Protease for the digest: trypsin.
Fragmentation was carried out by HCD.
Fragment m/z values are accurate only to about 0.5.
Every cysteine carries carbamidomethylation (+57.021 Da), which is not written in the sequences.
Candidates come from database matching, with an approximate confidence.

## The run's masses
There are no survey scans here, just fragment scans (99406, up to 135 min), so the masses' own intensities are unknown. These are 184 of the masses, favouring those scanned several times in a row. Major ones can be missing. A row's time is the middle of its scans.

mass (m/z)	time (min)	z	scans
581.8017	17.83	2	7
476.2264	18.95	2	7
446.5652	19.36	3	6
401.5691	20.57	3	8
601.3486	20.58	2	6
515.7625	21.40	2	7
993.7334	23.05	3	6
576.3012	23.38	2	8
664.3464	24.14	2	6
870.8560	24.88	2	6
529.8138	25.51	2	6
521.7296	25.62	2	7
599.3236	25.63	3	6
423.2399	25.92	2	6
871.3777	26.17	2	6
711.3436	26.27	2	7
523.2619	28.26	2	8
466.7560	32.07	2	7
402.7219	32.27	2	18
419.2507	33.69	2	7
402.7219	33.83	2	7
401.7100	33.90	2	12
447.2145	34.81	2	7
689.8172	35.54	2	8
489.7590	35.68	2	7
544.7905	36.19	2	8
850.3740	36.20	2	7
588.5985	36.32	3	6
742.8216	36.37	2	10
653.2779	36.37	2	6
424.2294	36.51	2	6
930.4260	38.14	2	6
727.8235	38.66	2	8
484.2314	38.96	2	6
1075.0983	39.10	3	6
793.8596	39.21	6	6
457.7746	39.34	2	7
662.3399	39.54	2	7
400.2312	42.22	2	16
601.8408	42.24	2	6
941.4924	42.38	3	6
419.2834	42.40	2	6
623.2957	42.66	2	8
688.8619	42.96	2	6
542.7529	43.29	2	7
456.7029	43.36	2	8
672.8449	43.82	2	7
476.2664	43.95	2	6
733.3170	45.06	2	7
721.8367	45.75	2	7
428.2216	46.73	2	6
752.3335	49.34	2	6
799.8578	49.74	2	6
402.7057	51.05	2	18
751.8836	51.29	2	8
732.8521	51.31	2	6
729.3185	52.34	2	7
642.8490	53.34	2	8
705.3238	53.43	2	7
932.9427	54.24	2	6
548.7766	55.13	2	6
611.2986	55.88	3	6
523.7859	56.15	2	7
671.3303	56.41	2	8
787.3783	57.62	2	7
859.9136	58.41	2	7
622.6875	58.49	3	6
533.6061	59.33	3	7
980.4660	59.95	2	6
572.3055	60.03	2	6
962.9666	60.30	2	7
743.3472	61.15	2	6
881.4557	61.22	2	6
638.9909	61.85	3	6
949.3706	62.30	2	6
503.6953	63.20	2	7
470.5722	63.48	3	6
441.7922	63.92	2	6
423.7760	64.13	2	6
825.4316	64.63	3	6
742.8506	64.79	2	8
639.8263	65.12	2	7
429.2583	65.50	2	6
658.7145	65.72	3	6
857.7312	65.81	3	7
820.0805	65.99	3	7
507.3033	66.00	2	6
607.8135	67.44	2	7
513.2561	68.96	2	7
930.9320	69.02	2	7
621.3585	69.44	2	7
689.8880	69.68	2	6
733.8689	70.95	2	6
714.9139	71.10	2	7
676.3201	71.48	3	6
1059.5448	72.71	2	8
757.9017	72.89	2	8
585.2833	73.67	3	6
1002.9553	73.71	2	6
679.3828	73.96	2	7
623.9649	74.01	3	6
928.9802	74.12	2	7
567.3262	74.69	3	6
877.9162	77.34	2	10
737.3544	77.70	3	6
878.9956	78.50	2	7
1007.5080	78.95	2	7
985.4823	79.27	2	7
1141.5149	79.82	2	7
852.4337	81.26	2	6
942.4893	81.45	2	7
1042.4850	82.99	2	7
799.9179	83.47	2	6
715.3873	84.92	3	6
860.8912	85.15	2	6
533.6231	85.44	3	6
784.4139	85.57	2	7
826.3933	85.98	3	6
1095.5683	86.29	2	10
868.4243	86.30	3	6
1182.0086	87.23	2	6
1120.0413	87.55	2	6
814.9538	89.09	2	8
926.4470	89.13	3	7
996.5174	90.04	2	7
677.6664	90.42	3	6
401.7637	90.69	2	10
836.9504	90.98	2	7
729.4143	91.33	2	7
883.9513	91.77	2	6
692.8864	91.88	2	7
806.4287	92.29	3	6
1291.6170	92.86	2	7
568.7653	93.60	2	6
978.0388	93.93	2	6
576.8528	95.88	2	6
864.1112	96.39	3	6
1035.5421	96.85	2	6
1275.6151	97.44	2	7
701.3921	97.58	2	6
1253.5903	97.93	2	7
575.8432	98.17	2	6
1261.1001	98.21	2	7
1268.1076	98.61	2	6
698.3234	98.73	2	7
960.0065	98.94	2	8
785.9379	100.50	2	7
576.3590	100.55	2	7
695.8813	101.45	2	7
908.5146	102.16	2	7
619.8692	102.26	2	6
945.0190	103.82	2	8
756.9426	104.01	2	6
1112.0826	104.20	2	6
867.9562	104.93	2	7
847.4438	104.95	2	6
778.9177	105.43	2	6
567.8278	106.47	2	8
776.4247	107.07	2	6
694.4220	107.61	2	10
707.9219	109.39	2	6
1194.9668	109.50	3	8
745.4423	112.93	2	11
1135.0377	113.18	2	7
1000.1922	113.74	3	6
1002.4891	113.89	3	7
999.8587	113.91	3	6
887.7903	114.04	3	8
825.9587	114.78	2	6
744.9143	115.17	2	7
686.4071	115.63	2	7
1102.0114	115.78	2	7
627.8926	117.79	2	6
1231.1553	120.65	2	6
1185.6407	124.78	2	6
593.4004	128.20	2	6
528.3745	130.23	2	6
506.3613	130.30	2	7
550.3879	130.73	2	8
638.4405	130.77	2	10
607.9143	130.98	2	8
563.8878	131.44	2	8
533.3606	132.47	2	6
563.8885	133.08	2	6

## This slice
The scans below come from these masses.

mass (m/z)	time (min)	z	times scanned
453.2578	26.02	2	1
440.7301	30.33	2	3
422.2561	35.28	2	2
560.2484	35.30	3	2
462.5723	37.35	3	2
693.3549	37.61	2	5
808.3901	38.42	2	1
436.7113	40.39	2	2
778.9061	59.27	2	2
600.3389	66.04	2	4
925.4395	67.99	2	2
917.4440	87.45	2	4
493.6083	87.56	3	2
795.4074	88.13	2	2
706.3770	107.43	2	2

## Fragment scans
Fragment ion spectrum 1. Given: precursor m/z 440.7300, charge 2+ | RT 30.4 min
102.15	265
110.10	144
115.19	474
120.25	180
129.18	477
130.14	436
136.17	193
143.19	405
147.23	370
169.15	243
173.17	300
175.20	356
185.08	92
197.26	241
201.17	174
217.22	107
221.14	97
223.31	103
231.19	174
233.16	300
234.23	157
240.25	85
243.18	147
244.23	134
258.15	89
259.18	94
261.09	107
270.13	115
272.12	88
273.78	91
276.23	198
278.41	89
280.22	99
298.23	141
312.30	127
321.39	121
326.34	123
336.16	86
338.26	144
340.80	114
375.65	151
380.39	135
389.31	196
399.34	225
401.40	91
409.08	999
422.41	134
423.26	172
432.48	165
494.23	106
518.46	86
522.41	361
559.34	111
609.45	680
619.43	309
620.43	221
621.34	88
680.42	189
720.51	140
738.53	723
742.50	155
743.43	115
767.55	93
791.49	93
Explained peaks: y1 +R (175.20); y2 +Y (338.26); y4 +LA (522.41); y5 +S (609.45); y6 +E (738.53); b2 +AA (143.19); b3 +E (272.12); y7-H2O (791.49); a2 (115.19); immonium Y (136.17)
Interpretation: AAESLAYR (confidence 99%)

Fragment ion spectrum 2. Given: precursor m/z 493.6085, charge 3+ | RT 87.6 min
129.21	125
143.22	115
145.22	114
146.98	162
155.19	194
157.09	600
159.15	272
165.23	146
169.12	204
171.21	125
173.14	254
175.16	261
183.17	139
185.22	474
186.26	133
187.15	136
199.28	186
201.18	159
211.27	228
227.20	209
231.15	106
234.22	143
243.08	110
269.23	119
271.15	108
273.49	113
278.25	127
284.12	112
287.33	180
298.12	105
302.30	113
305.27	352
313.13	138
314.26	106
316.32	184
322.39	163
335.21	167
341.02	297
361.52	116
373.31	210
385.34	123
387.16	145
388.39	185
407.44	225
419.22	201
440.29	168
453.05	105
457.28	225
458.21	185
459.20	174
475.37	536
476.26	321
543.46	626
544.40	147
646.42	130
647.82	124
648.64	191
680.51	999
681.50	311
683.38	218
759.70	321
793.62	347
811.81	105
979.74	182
Explained peaks: y1 +R (175.16); y5 (543.46); y6 +H (680.51); y6++ (341.02); y7 +L (793.62); y8 +W (979.74); y11++ +EAD (647.82); y12++ +A (683.38); b2 +LA (185.22); b4 +EA (385.34); y1-H2O or a2 (157.09); immonium W (159.15); y5 M+1 (544.40); y6 M+1 (681.50)
Interpretation: LAEADWLHGVLVR (confidence 99%)

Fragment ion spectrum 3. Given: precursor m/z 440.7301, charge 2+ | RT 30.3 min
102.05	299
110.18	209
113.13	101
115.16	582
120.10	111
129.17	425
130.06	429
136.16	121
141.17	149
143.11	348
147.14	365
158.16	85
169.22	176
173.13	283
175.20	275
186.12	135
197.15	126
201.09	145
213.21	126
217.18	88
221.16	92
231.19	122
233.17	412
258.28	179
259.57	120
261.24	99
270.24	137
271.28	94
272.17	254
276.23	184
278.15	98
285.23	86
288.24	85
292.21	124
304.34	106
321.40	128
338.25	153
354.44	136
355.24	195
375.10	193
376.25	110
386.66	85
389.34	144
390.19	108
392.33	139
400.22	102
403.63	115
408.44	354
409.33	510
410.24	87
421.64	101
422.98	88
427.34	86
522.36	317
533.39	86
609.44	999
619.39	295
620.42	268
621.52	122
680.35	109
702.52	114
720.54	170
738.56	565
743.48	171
The same precursor as scan 1 and at about the same time. Recurring here: scan 1's b2, b3, y1, y2, y4, y5 and y6.
Explained peaks: y1 +R (175.20); y2 +Y (338.25); y3 +A (409.33); y4 +L (522.36); y5 +S (609.44); y6 +E (738.56); b2 +AA (143.11); b3 +E (272.17); y1-NH3 (158.16); a2 (115.16); immonium Y (136.16); y3 M+1 (410.24)
Interpretation: AAESLAYR (confidence 99%)

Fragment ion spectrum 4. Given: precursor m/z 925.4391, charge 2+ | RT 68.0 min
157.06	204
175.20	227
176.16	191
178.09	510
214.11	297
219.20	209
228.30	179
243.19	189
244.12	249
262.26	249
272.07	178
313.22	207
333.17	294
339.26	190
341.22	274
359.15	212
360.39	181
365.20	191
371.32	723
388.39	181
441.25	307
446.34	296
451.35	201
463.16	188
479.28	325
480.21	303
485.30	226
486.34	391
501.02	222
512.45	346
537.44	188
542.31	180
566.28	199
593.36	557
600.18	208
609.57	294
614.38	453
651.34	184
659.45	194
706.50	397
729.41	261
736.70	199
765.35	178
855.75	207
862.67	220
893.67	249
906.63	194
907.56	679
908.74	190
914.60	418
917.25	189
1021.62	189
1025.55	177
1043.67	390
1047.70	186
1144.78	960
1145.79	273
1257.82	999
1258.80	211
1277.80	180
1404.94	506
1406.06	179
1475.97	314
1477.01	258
Explained peaks: y1 +R (175.20); y3 +PV (371.32); y4 +D (486.34); y5 +Q (614.38); y6 +D (729.41); y8 +NA (914.60); y9 +E (1043.67); y10 +T (1144.78); y11 +L (1257.82); y12 +F (1404.94); y13 +A (1475.97); b2 +LN (228.30); b4 +M(ox)A (446.34); b5 +F (593.36); b6 +L (706.50); y9-H2O (1025.55); y10 M+1 (1145.79); y11 M+1 (1258.80); y12 M+1 (1406.06); y13 M+1 (1477.01)
Interpretation: LNM(ox)AFLTENADQDPVR (confidence 99%)

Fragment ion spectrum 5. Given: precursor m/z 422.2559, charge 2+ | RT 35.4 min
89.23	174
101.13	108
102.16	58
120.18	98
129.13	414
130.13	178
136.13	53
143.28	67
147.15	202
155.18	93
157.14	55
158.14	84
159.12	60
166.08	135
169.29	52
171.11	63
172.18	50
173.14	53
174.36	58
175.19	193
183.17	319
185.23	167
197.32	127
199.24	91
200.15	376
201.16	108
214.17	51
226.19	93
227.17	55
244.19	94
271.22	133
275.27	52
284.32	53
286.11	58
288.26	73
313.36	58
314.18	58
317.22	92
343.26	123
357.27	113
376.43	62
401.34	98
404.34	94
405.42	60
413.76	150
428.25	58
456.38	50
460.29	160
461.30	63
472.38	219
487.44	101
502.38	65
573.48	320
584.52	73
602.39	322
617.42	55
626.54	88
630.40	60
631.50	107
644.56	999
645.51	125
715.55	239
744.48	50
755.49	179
Explained peaks: y1 +R (175.19); y2 +L (288.26); y3 +L (401.34); y4 +A (472.38); y5 +T (573.48); y6 +A (644.56); b2 +AQ (200.15); b3 +A (271.22); y1-H2O (157.14); y1-NH3 (158.14); y7-NH3 (755.49); b2-NH3 (183.17); y6 M+1 (645.51)
Interpretation: AQATALLR (confidence 99%)

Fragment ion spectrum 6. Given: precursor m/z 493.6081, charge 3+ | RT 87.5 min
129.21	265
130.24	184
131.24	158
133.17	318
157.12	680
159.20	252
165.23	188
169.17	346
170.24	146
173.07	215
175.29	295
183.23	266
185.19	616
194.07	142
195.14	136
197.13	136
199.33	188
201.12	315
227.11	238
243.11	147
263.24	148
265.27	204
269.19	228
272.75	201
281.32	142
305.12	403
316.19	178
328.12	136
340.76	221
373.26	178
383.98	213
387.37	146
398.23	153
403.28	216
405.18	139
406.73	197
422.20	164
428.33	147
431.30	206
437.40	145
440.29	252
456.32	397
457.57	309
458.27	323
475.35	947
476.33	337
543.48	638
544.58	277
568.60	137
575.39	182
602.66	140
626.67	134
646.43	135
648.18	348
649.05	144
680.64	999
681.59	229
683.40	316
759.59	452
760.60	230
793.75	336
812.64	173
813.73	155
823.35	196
The same precursor as scan 2 and at about the same time. Recurring here: scan 2's b2, y1, y5, y6, y6++, y7, y11++ and y12++.
Explained peaks: y1 +R (175.29); y3 +LV (387.37); y5 +GV (543.48); y6 +H (680.64); y6++ (340.76); y7 +L (793.75); y11++ (648.18); y12++ +A (683.40); y12+++ (456.32); b2 +LA (185.19); a2 or y1-H2O (157.12); immonium W (159.20); y5 M+1 (544.58); y6 M+1 (681.59)
Interpretation: LAEADWLHGVLVR (confidence 95%)

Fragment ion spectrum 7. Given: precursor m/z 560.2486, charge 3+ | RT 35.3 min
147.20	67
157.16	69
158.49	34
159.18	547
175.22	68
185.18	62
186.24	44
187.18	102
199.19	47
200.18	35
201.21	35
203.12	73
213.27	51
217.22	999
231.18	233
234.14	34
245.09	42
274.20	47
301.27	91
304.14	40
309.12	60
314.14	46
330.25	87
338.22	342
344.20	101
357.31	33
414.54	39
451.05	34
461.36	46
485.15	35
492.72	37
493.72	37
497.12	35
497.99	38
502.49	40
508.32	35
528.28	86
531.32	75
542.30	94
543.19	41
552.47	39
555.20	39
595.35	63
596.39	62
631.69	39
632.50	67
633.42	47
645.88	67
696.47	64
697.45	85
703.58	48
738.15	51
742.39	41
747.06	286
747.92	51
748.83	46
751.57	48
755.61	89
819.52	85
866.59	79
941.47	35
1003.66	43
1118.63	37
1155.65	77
Explained peaks: y1 +R (175.22); y2 +Y (338.22); y4 +VD (552.47); y6 +AQ (751.57); y7 +D (866.59); y8 +H (1003.66); y8++ (502.49); y9 +D (1118.63); y10++ +A (595.35); y11++ +T (645.88); y12++ +D (703.58); y13++ +S (747.06); b2 +SV (187.18); b3 +S (274.20); y1-H2O (157.16); a2 (159.18)
Interpretation: SVSDTADHDAQVDYR (confidence 99%)

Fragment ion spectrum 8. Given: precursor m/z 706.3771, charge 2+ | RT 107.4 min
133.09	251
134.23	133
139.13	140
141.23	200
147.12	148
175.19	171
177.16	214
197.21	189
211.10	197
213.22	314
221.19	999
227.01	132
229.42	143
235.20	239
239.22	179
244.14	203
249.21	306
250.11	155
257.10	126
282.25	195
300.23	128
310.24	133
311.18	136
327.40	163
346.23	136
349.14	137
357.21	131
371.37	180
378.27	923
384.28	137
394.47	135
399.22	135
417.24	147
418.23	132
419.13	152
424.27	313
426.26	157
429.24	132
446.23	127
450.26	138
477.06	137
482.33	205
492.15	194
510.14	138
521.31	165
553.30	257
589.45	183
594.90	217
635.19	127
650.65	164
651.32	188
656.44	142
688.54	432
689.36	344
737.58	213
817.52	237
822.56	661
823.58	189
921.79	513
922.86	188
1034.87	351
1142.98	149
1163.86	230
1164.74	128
Explained peaks: y1 +K (147.12); y2 +Y (310.24); y4 +GG (424.27); y6 +LL (650.65); y8 +GD (822.56); y9 +V (921.79); y10 +I (1034.87); y11 +E (1163.86); b2 +TF (249.21); b3 +E (378.27); a2 (221.19); y8 M+1 (823.58); y9 M+1 (922.86); y11 M+1 (1164.74)
Interpretation: TFEIVGDLLGGYK (confidence 99%)

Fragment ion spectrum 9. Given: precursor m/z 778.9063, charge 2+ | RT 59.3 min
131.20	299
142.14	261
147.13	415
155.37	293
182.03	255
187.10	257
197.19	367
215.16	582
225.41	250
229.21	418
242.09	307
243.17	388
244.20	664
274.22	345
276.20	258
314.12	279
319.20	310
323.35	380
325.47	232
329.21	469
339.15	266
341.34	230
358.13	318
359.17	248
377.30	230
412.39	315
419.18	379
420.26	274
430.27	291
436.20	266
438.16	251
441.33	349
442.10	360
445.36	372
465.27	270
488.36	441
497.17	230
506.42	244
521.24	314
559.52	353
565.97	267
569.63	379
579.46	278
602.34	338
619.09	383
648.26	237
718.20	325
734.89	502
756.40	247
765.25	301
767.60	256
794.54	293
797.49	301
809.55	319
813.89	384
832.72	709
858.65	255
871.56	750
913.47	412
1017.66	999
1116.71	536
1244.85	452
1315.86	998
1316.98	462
Explained peaks: y3 +SGR (319.20); y8 (832.72); y10 +NA (1017.66); y11 +V (1116.71); y12 +Q (1244.85); y13 +A (1315.86); b4 (441.33); b2-NH3 (225.41); y13 M+1 (1316.98)
Interpretation: LQAQVNAGELVDSGR (confidence 90%)

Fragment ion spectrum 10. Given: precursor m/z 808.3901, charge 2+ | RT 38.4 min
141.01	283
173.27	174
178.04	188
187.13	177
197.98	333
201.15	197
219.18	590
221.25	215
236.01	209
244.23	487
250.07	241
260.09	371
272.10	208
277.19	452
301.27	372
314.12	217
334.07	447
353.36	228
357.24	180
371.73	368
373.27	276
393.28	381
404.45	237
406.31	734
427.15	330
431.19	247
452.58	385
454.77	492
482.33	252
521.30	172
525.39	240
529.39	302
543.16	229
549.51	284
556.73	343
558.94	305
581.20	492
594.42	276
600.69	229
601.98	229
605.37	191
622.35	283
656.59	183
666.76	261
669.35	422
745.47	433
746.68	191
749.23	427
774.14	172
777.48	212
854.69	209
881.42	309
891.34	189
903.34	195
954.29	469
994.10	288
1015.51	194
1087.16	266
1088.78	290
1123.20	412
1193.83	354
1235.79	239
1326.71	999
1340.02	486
Explained peaks: -
Interpretation: none found

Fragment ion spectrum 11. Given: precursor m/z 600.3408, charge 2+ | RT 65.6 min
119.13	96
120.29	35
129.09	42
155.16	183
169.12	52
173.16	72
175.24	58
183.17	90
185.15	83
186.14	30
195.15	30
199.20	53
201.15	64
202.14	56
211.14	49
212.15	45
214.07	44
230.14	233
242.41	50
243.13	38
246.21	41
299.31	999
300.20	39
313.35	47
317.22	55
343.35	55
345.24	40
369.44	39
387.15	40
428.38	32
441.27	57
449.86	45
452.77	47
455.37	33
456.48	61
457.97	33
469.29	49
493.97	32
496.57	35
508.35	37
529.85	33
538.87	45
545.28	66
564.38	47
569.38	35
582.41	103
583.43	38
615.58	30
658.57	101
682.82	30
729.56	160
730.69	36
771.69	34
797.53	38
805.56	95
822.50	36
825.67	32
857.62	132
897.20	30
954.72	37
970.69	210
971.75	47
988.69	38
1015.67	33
Explained peaks: y1 +R (175.24); y2 +A (246.21); y3 +A (317.22); y6 +IVE (658.57); y7 +A (729.56); y8 +Q (857.62); y9 +L (970.69); b2 +TQ (230.14); b3 +L (343.35); b9 (954.72); y3-H2O (299.31); y4-H2O (428.38); y7 M+1 (730.69); y9 M+1 (971.75)
Interpretation: TQLQAIVEAAR (confidence 99%)

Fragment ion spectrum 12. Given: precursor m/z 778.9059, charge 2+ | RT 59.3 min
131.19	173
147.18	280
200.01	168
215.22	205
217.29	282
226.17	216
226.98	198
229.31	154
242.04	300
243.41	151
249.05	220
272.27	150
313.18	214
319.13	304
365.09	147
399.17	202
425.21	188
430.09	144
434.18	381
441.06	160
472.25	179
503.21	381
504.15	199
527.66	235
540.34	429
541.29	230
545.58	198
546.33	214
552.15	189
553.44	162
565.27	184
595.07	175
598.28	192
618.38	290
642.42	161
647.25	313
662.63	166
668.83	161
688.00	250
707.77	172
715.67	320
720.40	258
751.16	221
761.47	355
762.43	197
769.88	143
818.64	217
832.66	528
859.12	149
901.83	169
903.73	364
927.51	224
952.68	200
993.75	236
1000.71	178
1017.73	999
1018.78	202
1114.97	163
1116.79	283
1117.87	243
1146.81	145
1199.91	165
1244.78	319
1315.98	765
The same precursor as scan 9 and at about the same time. Shared peaks include that scan's y3, y8, y10, y11, y12 and y13.
Explained peaks: y3 +SGR (319.13); y4 +D (434.18); y8 (832.66); y9 +A (903.73); y10 +N (1017.73); y11 +V (1116.79); y12 +Q (1244.78); y13 +A (1315.98); b2 +LQ (242.04); b3 +A (313.18); b5 +QV (540.34); y2-NH3 (215.22); y10-NH3 (1000.71); prec-H2O++ (769.88); y10 M+1 (1018.78); y11 M+1 (1117.87)
Interpretation: LQAQVNAGELVDSGR (confidence 99%)

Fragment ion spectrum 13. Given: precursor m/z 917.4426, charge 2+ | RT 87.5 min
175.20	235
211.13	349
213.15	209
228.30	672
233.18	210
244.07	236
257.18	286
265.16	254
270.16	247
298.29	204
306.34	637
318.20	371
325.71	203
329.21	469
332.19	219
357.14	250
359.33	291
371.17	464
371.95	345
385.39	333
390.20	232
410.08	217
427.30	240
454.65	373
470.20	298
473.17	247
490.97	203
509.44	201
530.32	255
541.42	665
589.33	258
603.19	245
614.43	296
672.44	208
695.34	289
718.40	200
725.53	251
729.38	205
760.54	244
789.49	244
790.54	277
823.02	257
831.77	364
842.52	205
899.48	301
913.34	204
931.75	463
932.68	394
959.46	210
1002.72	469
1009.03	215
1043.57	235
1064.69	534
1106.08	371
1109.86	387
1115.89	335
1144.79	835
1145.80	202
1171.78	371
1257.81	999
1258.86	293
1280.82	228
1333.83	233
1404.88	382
Against scan 4, the neutral mass is about 15.99 Da lighter. Shared peaks include that scan's y1, y3, y5, y6, y9, y10, y11 and y12.
Explained peaks: y1 +R (175.20); y3 +PV (371.17); y5 +QD (614.43); y6 +D (729.38); y9 +ENA (1043.57); y10 +T (1144.79); y11 +L (1257.81); y12 +F (1404.88); b2 +LN (228.30); b3 +M (359.33); b2-NH3 (211.13); b6-H2O (672.44); y10 M+1 (1145.80); y11 M+1 (1258.86)
Interpretation: LNMAFLTENADQDPVR (confidence 99%)

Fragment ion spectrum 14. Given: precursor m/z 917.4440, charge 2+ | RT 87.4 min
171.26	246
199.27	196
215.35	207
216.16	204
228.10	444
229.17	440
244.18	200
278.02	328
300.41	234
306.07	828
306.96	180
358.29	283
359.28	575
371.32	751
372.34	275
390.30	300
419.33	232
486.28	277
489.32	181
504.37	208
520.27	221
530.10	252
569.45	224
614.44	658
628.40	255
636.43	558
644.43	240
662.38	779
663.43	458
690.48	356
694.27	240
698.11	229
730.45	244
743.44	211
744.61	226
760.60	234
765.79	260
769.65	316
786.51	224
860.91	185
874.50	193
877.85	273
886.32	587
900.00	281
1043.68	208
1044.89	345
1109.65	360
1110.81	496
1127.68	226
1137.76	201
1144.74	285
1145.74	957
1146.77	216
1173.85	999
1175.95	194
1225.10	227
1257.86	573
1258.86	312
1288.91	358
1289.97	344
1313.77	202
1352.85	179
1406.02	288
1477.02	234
The same precursor as scan 13 and at about the same time. Recurring here: scan 13's b2, b3, y3, y5, y9, y10 and y11.
Explained peaks: y3 +PVR (371.32); y4 +D (486.28); y5 +Q (614.44); y9 (1043.68); y10 +T (1144.74); y11 +L (1257.86); y15++ (860.91); b2 +LN (228.10); b3 +M (359.28); b6 +AFL (690.48); y10-NH3 (1127.68); y11 M+1 (1258.86)
Interpretation: LNMAFLTENADQDPVR (confidence 99%)

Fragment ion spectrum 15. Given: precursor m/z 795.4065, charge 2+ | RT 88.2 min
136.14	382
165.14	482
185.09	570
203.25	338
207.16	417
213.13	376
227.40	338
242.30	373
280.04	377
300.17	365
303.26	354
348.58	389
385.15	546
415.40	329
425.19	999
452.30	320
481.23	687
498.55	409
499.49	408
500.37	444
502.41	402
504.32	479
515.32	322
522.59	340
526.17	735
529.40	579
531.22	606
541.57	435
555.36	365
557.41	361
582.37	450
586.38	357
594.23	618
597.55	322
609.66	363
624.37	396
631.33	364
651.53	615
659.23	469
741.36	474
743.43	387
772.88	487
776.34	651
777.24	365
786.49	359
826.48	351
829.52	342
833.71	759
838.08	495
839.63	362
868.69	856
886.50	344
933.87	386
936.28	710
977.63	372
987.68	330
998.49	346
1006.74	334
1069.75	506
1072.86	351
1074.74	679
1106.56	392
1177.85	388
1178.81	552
Explained peaks: y7 (743.43); y9 +YA (977.63); y11 +SL (1177.85); b2 +DP (213.13); b3 +S (300.17); b5 +LS (500.37); b7 +LY (776.34); a2 (185.09); prec-H2O++ (786.49); immonium Y (136.14); b7 M+1 (777.24)
Interpretation: DPSLSLYAIPDGDVK (confidence 55%); or something unlisted (confidence 45%)

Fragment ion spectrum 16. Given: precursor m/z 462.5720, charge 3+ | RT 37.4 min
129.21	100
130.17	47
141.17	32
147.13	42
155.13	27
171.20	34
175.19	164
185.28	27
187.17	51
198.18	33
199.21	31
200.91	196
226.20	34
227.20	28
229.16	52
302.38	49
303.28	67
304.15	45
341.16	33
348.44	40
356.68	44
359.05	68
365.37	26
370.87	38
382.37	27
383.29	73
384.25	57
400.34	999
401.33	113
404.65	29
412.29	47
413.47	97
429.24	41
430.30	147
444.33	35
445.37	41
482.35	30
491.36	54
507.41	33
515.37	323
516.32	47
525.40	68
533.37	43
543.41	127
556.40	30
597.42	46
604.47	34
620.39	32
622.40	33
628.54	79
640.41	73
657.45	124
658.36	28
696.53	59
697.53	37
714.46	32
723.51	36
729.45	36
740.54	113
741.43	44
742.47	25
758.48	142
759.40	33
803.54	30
Explained peaks: y1 +R (175.19); y2 +Q (303.28); y3 +P (400.34); y3++ (200.91); y4 +D (515.37); y6 +TL (729.45); y6++ (365.37); b4 (430.30); b5 +L (543.41); b6 +N (657.45); b7 +T (758.48); y3-H2O (382.37); y3-NH3 (383.29); y7-H2O++ (413.47); b4-H2O (412.29); b5-H2O (525.40); b7-H2O (740.54); y3 M+1 (401.33); y4 M+1 (516.32); b6 M+1 (658.36); b7 M+1 (759.40)
Interpretation: KGEDLNTLDPQR (confidence 99%)

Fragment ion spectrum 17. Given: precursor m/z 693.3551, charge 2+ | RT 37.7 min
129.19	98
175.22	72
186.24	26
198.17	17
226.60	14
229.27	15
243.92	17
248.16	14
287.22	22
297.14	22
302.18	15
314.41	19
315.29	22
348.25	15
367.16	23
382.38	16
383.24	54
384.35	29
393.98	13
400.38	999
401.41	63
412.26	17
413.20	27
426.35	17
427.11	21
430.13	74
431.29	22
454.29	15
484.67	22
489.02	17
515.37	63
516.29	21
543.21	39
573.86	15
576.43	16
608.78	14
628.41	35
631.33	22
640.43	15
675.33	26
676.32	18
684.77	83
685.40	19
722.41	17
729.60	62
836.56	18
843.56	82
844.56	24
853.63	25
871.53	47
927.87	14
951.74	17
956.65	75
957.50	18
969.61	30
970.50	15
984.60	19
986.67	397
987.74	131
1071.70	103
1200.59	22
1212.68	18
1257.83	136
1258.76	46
Same neutral mass as scan 16, at another charge and at about the same time. Recurring here: that scan's y1, y3 and y6.
Explained peaks: y1 +R (175.22); y3 +PQ (400.38); y5 +LD (628.41); y6 +T (729.60); y7 +N (843.56); y8 +L (956.65); y9 +D (1071.70); y10 +E (1200.59); y11 +G (1257.83); b2 +KG (186.24); b3 +E (315.29); b8 (871.53); b9 +D (986.67); y3-NH3 (383.24); b3-H2O (297.14); b4-NH3 (413.20); b8-H2O (853.63); b9-NH3 (969.61); a3 (287.22); prec-H2O++ (684.77); y3 M+1 (401.41); y7 M+1 (844.56); y8 M+1 (957.50); b9-NH3 M+1 (970.50); b9 M+1 (987.74); y11 M+1 (1258.76)
Interpretation: KGEDLNTLDPQR (confidence 99%)

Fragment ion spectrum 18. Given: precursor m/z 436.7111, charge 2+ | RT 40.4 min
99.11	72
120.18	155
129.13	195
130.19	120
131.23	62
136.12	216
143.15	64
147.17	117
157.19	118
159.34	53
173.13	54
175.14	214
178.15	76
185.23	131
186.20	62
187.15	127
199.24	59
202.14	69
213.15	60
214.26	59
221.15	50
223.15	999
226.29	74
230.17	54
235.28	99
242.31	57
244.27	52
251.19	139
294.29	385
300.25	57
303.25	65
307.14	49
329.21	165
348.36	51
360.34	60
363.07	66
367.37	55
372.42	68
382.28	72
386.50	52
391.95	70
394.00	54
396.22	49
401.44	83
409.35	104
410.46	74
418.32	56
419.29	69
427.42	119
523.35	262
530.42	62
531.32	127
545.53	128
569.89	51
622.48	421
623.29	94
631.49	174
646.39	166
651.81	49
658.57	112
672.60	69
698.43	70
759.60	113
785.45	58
Explained peaks: y1 +K (147.17); y2 +F (294.29); y3 +D (409.35); y4 +N (523.35); y5 +V (622.48); y6 +Y (785.45); b2 +SY (251.19); y1-H2O (129.13); a2 (223.15); a6 (698.43); immonium F (120.18); immonium Y (136.12); y5 M+1 (623.29)
Interpretation: SYVNDFK (confidence 99%)

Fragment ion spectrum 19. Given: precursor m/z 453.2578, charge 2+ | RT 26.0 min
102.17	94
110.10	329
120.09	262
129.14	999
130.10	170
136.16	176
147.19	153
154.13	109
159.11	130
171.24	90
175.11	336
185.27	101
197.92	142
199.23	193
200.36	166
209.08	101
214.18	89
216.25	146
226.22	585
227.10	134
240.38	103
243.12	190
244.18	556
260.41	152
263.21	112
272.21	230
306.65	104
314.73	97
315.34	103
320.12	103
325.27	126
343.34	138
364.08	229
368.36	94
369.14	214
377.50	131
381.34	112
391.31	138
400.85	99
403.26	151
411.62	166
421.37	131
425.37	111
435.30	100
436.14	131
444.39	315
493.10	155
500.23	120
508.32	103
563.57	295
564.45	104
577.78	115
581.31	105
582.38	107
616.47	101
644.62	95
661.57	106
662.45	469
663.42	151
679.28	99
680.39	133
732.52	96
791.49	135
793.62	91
Explained peaks: y1 +K (147.19); y3 +FP (391.31); y6 +VAT (662.45); b3 +DKV (343.34); y1-H2O (129.14); b3-H2O (325.27); a2 (216.25); a3 (315.34); b2-H2O or y2-H2O (226.22); y2 or b2 (244.18); prec-H2O++ (444.39); immonium F (120.09); y6 M+1 (663.42)
Interpretation: DKVATFPK (confidence 98%)

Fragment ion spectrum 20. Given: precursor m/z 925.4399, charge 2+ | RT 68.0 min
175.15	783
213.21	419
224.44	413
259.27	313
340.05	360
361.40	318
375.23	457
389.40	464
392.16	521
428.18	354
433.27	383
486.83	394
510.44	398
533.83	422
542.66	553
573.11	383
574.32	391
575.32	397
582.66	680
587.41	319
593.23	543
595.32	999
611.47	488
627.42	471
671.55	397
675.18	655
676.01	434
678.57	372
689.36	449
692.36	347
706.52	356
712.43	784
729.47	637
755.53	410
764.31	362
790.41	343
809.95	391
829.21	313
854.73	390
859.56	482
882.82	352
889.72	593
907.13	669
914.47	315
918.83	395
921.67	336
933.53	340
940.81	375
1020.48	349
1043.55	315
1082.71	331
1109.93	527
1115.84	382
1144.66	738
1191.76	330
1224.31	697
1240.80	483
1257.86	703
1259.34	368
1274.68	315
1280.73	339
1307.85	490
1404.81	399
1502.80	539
Same precursor as scan 4 and at about the same time. The peaks in common include scan 4's b6, y1, y6, y8, y9, y10, y11 and y12.
Explained peaks: y1 +R (175.15); y6 (729.47); y8 +NA (914.47); y9 +E (1043.55); y10 +T (1144.66); y10++ (573.11); y11 +L (1257.86); y12 +F (1404.81); b3 +LNM(ox) (375.23); b5 +AF (593.23); b6 +L (706.52); b4-H2O (428.18); b5-H2O (575.32); b7-NH3 (790.41)
Interpretation: LNM(ox)AFLTENADQDPVR (confidence 99%)

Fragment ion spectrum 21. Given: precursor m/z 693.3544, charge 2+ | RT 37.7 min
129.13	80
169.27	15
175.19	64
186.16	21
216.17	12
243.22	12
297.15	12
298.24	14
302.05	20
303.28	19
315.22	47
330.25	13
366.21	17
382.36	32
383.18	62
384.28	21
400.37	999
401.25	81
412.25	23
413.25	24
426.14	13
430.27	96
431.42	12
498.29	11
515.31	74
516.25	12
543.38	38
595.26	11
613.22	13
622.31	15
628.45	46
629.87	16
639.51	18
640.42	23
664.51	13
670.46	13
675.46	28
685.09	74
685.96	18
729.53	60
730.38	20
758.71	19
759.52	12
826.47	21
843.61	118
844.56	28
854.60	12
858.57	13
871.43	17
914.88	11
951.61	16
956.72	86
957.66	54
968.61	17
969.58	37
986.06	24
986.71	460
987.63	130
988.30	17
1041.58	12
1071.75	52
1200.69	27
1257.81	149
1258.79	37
Same neutral mass as scan 16, in a different charge state and at about the same time. Shared peaks include scan 16's b4, b5, y1, y3 and y6.
Explained peaks: y1 +R (175.19); y3 +PQ (400.37); y5 +LD (628.45); y6 +T (729.53); y7 +N (843.61); y8 +L (956.72); y9 +D (1071.75); y10 +E (1200.69); y11 +G (1257.81); b2 +KG (186.16); b3 +E (315.22); b4 +D (430.27); b5 +L (543.38); b9 (986.71); y3-H2O (382.36); y3-NH3 (383.18); y7-NH3 (826.47); b4-H2O (412.25); b4-NH3 (413.25); b6-NH3 (640.42); b9-NH3 (969.58); y3-NH3 M+1 (384.28); y3 M+1 (401.25); b4 M+1 (431.42); y6 M+1 (730.38); y7 M+1 (844.56); y8 M+1 (957.66); b9 M+1 (987.63); y11 M+1 (1258.79)
Interpretation: KGEDLNTLDPQR (confidence 99%)

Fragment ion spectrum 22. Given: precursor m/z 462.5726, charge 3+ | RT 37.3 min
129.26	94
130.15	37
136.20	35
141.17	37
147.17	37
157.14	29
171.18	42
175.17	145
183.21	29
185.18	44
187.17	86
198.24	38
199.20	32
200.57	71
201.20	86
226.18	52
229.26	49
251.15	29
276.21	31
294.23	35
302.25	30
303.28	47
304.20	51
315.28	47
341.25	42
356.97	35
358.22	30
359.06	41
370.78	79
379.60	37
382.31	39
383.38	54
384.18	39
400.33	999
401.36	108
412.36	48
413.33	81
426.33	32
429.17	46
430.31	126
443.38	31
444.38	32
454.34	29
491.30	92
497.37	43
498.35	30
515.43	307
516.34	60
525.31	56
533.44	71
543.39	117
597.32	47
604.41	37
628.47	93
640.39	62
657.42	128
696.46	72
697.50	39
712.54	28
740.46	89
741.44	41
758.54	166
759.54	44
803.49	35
The same neutral mass as scan 17, in a different charge state and at about the same time. Shared peaks include scan 17's b3, y1, y3 and y5.
Explained peaks: y1 +R (175.17); y2 +Q (303.28); y3 +P (400.33); y4 +D (515.43); y5 +L (628.47); b3 +KGE (315.28); b4 +D (430.31); b5 +L (543.39); b6 +N (657.42); b7 +T (758.54); y3-H2O (382.31); y4-H2O (497.37); b7-H2O (740.46); y7-H2O++ or b4-NH3 (413.33); y3 M+1 (401.36); y4 M+1 (516.34); b7 M+1 (759.54)
Interpretation: KGEDLNTLDPQR (confidence 99%)

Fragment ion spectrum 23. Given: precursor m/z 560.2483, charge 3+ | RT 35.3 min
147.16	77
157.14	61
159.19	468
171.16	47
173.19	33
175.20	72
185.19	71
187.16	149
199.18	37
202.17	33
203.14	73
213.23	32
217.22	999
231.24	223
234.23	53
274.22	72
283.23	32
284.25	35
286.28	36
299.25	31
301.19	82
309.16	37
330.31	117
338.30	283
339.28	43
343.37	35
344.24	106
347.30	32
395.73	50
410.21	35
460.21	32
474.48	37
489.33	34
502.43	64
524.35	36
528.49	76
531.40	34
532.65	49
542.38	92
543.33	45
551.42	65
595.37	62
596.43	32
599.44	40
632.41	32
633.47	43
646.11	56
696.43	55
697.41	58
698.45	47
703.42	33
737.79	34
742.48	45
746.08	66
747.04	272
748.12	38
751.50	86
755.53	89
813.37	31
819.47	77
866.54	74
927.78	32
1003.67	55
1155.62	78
Same precursor as scan 7 and at about the same time. Recurring here: that scan's y6, y7, y8, y8++, y10++, y11++, y12++ and y13++.
Explained peaks: y1 +R (175.20); y2 +Y (338.30); y6 (751.50); y7 +D (866.54); y8 +H (1003.67); y8++ (502.43); y10++ +AD (595.37); y11++ +T (646.11); y12++ +D (703.42); y13++ +S (747.04); b2 +SV (187.16); b3 +S (274.22); b8 (813.37); a2 (159.19)
Interpretation: SVSDTADHDAQVDYR (confidence 99%)

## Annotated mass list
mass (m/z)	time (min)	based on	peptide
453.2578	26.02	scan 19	DKVATFPK
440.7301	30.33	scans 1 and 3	AAESLAYR
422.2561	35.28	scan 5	AQATALLR
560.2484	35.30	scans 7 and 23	SVSDTADHDAQVDYR
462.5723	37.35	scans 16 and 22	KGEDLNTLDPQR
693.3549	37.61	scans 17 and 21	KGEDLNTLDPQR
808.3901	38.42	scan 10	unknown
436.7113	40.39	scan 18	SYVNDFK
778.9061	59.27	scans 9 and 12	LQAQVNAGELVDSGR
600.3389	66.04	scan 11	TQLQAIVEAAR
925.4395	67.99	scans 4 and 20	LNM(ox)AFLTENADQDPVR
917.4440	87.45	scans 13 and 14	LNMAFLTENADQDPVR
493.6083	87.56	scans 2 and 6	LAEADWLHGVLVR
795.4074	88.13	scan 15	DPSLSLYAIPDGDVK (uncertain)
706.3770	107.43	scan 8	TFEIVGDLLGGYK